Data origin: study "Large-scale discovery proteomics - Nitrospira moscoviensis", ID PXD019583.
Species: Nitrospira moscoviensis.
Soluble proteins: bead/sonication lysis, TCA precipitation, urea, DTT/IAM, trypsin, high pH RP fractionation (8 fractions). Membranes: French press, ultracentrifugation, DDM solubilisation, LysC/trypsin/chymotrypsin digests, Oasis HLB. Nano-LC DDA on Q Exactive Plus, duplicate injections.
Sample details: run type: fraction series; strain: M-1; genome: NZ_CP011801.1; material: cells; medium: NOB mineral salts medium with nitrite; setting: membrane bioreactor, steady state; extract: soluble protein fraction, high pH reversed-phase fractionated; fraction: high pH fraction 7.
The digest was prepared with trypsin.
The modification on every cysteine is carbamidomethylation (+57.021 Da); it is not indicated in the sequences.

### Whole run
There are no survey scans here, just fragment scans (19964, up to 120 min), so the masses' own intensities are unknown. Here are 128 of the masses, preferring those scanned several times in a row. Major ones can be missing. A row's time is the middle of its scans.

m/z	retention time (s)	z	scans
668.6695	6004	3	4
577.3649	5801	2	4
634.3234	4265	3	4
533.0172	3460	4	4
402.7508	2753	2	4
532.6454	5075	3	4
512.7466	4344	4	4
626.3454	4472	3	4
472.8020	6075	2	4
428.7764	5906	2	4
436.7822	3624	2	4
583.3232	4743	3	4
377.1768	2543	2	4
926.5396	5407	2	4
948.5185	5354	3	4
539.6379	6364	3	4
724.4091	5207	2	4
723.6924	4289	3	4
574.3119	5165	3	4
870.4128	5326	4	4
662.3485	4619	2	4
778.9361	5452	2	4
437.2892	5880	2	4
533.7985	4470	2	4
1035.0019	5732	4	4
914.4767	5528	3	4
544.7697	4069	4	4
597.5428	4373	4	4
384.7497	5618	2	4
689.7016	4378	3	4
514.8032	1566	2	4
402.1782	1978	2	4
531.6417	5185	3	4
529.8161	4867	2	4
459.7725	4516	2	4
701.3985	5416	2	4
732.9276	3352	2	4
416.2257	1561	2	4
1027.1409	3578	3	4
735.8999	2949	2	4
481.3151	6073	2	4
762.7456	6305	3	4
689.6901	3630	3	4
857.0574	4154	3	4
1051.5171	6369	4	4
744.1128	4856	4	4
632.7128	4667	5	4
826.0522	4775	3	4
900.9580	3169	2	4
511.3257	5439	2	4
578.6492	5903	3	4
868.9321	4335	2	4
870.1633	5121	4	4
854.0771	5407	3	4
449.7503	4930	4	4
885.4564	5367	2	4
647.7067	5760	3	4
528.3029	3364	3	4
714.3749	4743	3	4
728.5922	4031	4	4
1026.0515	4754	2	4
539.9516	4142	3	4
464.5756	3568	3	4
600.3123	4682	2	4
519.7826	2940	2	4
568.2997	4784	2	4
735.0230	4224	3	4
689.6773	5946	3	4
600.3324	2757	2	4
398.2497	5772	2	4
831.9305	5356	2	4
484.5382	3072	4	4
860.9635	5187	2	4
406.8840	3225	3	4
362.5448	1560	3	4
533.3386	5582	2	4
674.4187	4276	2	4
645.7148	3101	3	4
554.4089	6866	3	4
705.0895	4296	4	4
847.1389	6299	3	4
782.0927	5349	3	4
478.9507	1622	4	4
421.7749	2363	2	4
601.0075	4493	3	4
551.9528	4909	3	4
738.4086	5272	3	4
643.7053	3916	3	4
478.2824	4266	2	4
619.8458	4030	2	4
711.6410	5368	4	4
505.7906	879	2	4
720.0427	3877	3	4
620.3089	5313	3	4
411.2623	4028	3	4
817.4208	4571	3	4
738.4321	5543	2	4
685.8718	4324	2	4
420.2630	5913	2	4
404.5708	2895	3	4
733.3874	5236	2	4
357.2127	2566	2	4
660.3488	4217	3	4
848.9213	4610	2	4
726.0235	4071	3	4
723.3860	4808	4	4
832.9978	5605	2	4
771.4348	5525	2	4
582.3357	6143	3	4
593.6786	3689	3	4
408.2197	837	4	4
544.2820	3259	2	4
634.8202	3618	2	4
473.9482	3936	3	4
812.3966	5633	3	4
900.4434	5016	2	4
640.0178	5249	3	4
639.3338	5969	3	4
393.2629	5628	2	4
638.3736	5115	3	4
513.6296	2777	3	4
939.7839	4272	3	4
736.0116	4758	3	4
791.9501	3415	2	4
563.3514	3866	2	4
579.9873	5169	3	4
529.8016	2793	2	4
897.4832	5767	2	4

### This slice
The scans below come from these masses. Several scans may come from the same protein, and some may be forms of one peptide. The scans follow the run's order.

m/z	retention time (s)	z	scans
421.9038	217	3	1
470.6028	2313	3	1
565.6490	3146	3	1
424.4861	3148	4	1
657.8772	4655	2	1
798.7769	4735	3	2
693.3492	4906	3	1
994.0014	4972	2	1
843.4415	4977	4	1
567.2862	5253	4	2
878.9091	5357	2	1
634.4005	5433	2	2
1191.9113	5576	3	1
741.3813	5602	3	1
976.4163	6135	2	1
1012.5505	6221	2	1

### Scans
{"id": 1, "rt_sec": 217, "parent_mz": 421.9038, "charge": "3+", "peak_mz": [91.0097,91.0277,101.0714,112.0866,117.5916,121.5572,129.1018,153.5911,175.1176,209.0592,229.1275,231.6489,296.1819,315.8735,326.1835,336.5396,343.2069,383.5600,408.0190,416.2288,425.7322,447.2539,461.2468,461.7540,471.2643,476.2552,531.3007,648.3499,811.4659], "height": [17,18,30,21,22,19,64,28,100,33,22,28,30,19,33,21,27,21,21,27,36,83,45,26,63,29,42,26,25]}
Best candidate: RRPPASQGAPAR 90%
Identified fragments: y1 = 175.1176, y3 = 343.2069, y5 = 471.2643, y10²⁺ = 476.2552, b8²⁺ = 425.7322, b9²⁺ = 461.2468, y2-NH3 = 229.1275, y3-NH3 = 326.1835, b2-NH3 = 296.1819, b6-NH3 = 648.3499, parent-NH3³⁺ = 416.2288, imm. Q = 101.0714, imm. R-NH3 = 112.0866

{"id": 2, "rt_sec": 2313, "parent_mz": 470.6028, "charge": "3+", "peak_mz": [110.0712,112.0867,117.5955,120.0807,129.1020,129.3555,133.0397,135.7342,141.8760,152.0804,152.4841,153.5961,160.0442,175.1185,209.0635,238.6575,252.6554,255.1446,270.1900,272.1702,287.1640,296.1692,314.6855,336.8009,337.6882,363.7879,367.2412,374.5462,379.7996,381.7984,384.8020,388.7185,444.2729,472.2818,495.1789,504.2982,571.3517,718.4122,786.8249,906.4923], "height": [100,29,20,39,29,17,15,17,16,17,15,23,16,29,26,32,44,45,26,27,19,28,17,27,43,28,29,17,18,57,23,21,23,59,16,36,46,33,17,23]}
Best candidate: RIPHSTFVSIPR 99%
Identified fragments: y1 = 175.1185, y2 = 272.1702, y4 = 472.2818, y5 = 571.3517, y6 = 718.4122, y8 = 906.4923, b2 = 270.1900, b3 = 367.2412, b4 = 504.2982, b4²⁺ = 252.6554, b5²⁺ = 296.1692, y2-NH3 = 255.1446, b5-H2O²⁺ = 287.1640, b6-H2O²⁺ = 337.6882, imm. H = 110.0712, imm. R-NH3 = 112.0867, imm. F = 120.0807

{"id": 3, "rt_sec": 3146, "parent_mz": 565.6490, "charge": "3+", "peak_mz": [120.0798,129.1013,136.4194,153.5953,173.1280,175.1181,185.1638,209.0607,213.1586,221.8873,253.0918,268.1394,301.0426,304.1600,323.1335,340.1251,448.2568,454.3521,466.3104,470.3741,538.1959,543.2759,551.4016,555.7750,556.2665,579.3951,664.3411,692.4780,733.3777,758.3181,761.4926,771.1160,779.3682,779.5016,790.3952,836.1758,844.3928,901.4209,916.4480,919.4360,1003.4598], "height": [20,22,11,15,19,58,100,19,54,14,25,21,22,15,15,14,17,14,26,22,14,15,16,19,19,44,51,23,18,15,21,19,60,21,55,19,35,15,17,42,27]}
Best candidate: RPVLILSHDVFNER 99%
Identified fragments: y1 = 175.1181, y2 = 304.1600, y5 = 664.3411, y6 = 779.3682, y8 = 1003.4598, b4 = 466.3104, b5 = 579.3951, b6 = 692.4780, b7 = 779.5016, b7-H2O = 761.4926, a5 = 551.4016, internal SHD = 340.1251, imm. F = 120.0798

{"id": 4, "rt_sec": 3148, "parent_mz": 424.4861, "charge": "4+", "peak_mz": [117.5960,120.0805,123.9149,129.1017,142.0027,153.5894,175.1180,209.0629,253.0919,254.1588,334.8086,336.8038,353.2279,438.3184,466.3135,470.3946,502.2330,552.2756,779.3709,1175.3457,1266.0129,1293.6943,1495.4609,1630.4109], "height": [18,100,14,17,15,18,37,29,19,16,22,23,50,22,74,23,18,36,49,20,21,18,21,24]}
Same neutral mass as scan 3, in a different charge state and at about the same time. The peaks in common include scan 3's b4, y1 and y6.
Best candidate: RPVLILSHDVFNER 90%
Identified fragments: y1 = 175.1180, y6 = 779.3709, y8²⁺ = 502.2330, b2 = 254.1588, b3 = 353.2279, b4 = 466.3135, a4 = 438.3184, internal HD = 253.0919, imm. F = 120.0805

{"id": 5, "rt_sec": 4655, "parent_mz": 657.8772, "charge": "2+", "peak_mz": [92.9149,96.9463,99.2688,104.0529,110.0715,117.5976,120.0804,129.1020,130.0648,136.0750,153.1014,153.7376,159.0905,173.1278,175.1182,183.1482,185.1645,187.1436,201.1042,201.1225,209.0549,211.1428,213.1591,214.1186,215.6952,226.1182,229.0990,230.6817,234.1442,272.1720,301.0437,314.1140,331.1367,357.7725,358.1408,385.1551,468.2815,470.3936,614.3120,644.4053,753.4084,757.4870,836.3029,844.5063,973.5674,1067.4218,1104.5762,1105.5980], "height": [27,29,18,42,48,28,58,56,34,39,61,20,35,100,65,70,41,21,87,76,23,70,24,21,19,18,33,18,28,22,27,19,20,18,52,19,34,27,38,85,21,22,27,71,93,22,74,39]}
Best candidate: LPMESIALLATR 90%
Identified fragments: y1 = 175.1182, y6 = 644.4053, y7 = 757.4870, y9 = 973.5674, b2 = 211.1428, a2 = 183.1482, internal PME = 358.1408, imm. M = 104.0529

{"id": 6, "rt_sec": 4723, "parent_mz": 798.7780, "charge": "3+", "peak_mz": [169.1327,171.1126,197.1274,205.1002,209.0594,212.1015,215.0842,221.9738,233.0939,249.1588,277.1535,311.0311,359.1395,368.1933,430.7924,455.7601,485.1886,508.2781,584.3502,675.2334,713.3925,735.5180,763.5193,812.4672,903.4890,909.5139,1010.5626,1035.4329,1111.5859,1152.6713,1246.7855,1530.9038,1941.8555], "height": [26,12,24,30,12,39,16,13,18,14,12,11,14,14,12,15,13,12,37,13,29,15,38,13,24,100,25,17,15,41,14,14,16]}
Best candidate: VALLRPIPYEMTTPVEGPVGVR 90%
Identified fragments: y6 = 584.3502, y7 = 713.3925, y8 = 812.4672, y9 = 909.5139, y10 = 1010.5626, b2 = 171.1126, b7 = 763.5193, b8²⁺ = 430.7924, b10 = 1152.6713, a7 = 735.5180, internal PV-CO = 169.1327, internal PV = 197.1274, internal MT-CO = 205.1002, internal MT-H2O = 215.0842, internal MT = 233.0939

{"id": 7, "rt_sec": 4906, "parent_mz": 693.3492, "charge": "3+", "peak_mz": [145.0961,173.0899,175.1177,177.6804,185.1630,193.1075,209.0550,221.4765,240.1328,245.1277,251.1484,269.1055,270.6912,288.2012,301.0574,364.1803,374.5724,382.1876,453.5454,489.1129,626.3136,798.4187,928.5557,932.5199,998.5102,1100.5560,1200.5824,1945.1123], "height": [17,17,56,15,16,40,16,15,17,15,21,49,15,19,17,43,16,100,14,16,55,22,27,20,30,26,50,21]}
Best candidate: HMIPFHLTTAEFFETVR with an M+2 precursor 90%
Identified fragments: y1 = 175.1177, y6 = 798.4187, y8 = 998.5102, y10 = 1200.5824, b2 = 269.1055, b3 = 382.1876, b5 = 626.3136, b3-H2O = 364.1803, internal TA-CO = 145.0961, internal TA = 173.0899, internal PF = 245.1277, internal HL = 251.1484

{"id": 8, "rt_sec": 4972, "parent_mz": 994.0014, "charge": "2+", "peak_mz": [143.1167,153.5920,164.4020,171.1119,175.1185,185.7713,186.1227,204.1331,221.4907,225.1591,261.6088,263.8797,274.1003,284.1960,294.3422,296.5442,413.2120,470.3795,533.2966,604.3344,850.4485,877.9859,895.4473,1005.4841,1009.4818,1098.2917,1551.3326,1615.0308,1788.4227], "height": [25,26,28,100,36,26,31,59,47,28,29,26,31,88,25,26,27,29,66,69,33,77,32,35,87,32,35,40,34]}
Best candidate: VALFSSCLVNYQATDIGK with an M+1 precursor 90%
Identified fragments: y2 = 204.1331, y5 = 533.2966, y6 = 604.3344, y8 = 895.4473, y9 = 1009.4818, b2 = 171.1119, b3 = 284.1960, y2-H2O = 186.1227, a2 = 143.1167

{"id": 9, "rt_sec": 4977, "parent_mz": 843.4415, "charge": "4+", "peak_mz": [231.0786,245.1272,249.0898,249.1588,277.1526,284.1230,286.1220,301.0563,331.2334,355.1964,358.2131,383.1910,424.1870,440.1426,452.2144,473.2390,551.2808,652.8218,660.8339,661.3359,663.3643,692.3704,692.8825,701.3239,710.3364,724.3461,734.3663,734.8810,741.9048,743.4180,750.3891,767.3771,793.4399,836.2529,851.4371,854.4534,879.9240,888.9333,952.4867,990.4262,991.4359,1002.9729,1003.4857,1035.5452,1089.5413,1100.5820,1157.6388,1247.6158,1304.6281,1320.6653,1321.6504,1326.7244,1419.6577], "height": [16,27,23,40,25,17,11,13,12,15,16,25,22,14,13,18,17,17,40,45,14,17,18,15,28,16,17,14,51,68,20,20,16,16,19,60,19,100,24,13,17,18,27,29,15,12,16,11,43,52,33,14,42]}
Best candidate: unassigned

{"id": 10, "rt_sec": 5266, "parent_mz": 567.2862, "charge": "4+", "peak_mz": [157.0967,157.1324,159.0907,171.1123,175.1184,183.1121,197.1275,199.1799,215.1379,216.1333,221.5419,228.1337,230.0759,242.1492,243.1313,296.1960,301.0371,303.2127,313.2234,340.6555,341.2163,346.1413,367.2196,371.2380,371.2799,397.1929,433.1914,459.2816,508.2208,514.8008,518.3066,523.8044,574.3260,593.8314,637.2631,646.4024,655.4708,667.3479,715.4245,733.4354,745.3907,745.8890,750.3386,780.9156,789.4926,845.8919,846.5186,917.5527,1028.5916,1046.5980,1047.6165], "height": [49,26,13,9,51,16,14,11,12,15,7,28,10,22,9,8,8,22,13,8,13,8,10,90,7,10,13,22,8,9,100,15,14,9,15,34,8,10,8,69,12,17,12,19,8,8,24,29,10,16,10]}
Best candidate: unassigned

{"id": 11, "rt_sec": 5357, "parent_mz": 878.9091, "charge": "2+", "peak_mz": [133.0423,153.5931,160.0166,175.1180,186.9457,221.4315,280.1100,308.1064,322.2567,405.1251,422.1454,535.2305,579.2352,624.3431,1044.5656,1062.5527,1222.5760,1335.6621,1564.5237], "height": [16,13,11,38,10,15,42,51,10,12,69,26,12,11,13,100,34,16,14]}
Best candidate: CFNLCPSFNTLLDR 90%
Identified fragments: y1 = 175.1180, y9 = 1062.5527, y10 = 1222.5760, y11 = 1335.6621, b2 = 308.1064, b3 = 422.1454, b4 = 535.2305, b3-NH3 = 405.1251, a1 = 133.0423, a2 = 280.1100

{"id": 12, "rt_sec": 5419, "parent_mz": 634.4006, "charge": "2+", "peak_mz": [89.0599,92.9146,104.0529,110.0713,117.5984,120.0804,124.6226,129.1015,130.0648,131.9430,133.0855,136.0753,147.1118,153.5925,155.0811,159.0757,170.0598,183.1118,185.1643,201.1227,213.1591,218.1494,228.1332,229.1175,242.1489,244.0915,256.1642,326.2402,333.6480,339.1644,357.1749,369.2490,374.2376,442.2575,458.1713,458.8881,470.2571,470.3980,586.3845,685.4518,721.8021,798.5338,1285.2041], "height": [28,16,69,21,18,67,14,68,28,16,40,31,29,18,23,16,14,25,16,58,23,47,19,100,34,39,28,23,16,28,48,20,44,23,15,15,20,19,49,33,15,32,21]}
Best candidate: IDAGLLVLVGVAK 99%
Identified fragments: y1 = 147.1118, y2 = 218.1494, y4 = 374.2376, y6 = 586.3845, y7 = 685.4518, y8 = 798.5338, b2 = 229.1175, b4 = 357.1749, b5 = 470.2571, y1-H2O = 129.1015, b4-H2O = 339.1644, a2 = 201.1227, internal GVA = 228.1332, internal AGL = 242.1489, internal DAG = 244.0915, internal VGV = 256.1642, internal LLV = 326.2402, internal VLVG = 369.2490

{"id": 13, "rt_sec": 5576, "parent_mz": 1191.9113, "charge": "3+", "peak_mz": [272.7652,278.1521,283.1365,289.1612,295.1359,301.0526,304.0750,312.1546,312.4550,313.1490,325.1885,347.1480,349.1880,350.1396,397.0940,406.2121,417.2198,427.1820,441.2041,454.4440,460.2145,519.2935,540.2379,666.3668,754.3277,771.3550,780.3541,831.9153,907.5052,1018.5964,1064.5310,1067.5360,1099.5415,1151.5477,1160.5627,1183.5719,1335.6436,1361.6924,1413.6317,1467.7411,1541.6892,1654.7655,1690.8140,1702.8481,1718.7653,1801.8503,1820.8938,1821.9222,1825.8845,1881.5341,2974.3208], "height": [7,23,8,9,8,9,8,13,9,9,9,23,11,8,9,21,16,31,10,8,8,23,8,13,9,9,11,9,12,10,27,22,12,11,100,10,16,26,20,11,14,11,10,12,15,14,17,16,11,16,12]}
Best candidate: no peptide assigned

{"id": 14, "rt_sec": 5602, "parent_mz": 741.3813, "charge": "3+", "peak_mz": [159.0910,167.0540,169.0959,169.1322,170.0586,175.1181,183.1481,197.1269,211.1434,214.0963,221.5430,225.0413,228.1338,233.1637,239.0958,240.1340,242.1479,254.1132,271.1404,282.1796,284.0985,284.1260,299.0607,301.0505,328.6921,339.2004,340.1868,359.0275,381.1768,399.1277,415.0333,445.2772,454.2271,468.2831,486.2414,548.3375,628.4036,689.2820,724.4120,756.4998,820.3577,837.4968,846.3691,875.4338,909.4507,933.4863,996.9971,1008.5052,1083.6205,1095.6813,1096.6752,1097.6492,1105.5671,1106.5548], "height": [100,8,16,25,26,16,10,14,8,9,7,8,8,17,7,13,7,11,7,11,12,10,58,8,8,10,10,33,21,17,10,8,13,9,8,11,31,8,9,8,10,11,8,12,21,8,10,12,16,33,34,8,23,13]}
Best candidate: WVAQGYDVVVPVASCSLMLK 90%
Identified fragments: y8 = 909.4507, y9 = 1008.5052, y10 = 1105.5671, y17²⁺ = 933.4863, b7 = 820.3577, imm. W = 159.0910

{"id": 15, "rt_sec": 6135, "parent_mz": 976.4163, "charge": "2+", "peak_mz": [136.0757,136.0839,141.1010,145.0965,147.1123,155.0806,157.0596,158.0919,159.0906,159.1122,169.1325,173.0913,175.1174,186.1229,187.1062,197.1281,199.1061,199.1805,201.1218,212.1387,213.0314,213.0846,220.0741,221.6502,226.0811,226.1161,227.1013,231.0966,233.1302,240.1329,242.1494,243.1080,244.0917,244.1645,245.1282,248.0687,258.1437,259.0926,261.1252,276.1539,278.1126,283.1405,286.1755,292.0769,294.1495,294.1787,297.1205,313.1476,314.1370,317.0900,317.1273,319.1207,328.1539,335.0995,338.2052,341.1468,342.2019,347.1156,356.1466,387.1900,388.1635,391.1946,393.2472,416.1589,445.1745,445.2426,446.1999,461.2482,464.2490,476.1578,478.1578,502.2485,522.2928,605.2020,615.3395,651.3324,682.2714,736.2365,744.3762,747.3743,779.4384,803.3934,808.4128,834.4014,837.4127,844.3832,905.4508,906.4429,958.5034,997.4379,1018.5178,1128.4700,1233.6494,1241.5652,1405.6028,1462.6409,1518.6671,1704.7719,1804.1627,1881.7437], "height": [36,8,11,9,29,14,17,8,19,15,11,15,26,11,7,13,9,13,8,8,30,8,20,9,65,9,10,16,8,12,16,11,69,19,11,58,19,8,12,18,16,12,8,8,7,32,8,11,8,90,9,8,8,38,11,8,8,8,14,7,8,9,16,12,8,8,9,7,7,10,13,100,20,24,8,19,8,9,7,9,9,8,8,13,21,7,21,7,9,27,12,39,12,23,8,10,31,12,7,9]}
Best candidate: SCSVGGYLMCWEEVFK 99%
Identified fragments: y1 = 147.1123, y2 = 294.1787, y3 = 393.2472, y4 = 522.2928, y5 = 651.3324, y6 = 837.4127, y7 = 997.4379, y8 = 1128.4700, y9 = 1241.5652, y12 = 1518.6671, y14 = 1704.7719, b2 = 248.0687, b3 = 335.0995, y14-NH3²⁺ = 844.3832, b3-H2O = 317.0900, b4-H2O = 416.1589, a2 = 220.0741, internal GGY = 278.1126, internal GGYL = 391.1946, internal CWE = 476.1578, internal MCW = 478.1578, internal CWEE = 605.2020, imm. Y = 136.0757, imm. W = 159.0906

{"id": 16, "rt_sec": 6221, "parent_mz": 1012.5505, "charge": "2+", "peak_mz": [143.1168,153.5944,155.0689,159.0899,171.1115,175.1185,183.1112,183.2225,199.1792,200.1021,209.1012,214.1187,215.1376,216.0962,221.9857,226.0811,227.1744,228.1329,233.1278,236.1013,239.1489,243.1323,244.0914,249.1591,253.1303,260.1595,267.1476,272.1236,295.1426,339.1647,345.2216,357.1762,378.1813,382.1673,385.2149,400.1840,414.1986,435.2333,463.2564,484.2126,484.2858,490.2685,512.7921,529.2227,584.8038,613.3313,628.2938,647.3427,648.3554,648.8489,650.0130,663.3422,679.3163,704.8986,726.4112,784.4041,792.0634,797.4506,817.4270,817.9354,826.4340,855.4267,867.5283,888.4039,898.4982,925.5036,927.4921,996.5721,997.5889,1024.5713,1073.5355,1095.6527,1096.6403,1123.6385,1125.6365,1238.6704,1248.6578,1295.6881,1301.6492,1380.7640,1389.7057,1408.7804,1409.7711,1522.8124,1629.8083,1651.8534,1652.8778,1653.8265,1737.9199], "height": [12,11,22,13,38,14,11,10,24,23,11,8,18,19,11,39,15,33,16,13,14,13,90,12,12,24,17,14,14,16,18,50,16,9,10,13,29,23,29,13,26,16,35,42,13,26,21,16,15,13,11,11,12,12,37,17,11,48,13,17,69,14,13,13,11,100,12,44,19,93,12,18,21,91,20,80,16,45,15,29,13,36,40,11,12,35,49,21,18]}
Best candidate: VRVEELAQVVDGLNEIIGA 99%
Identified fragments: y3 = 260.1595, b4 = 484.2858, b5 = 613.3313, b6 = 726.4112, b7 = 797.4506, b8 = 925.5036, b9 = 1024.5713, b9²⁺ = 512.7921, b10 = 1123.6385, b11 = 1238.6704, b12 = 1295.6881, b12²⁺ = 648.3554, b13 = 1408.7804, b13²⁺ = 704.8986, b14 = 1522.8124, b15 = 1651.8534, b15²⁺ = 826.4340, b2-NH3 = 239.1489, b15-H2O²⁺ = 817.4270, a10 = 1095.6527, internal VDG = 272.1236, internal LNE-H2O = 339.1647, internal LNE = 357.1762, internal RVE = 385.2149, internal DGLN = 400.1840, internal GLNE = 414.1986, b15-H2O²⁺ 13C = 817.9354

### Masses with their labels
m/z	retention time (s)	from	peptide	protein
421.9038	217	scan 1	RRPPASQGAPAR	Putative Fe-S oxidoreductase (A0A0K2GIF4)
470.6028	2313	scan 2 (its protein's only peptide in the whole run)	RIPHSTFVSIPR	Putative 2-hydroxy-6-ketonona-2,4-dienedioate hydrolase (A0A0K2G9B0) (rests on one peptide)
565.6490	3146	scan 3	RPVLILSHDVFNER	mRNA interferase (A0A0K2G8G0)
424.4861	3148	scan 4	RPVLILSHDVFNER	mRNA interferase (A0A0K2G8G0)
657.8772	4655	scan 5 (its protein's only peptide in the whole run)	LPMESIALLATR	speE (rests on one peptide)
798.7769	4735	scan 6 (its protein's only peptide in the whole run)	VALLRPIPYEMTTPVEGPVGVR	PilZ domain-containing protein (A0A0K2GG24) (rests on one peptide)
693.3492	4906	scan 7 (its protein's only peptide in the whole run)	HMIPFHLTTAEFFETVR with an M+2 precursor	speE (rests on one peptide)
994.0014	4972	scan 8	VALFSSCLVNYQATDIGK with an M+1 precursor	Putative Fe-S oxidoreductase (A0A0K2GIF4)
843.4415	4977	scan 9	not assigned	-
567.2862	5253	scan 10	not assigned	-
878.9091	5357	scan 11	CFNLCPSFNTLLDR	Putative Fe-S oxidoreductase (A0A0K2GIF4)
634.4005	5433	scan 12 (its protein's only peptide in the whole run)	IDAGLLVLVGVAK	dtd (rests on one peptide)
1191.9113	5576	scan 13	not assigned	-
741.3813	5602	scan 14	WVAQGYDVVVPVASCSLMLK	Putative Fe-S oxidoreductase (A0A0K2GIF4)
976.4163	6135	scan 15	SCSVGGYLMCWEEVFK	Uncharacterized protein (A0A0K2GH91)
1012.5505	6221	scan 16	VRVEELAQVVDGLNEIIGA	mRNA interferase (A0A0K2G8G0)

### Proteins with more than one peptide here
- Scans 1, 8, 11 and 14: 4 peptides of Putative Fe-S oxidoreductase (NITMOv2_4340, A0A0K2GIF4). These scans cover residues 32-45, 171-182, 184-201 and 249-268 of its 432 residues.
- Scans 3, 4 and 16: 2 peptides of mRNA interferase (NITMOv2_0790, A0A0K2G8G0). These scans cover residues 26-39 and 94-112 of its 112 residues.
- Scans 5 and 7: 2 peptides of Polyamine aminopropyltransferase (speE, A0A0K2GJR7). These scans cover residues 370-386 and 473-484 of its 516 residues.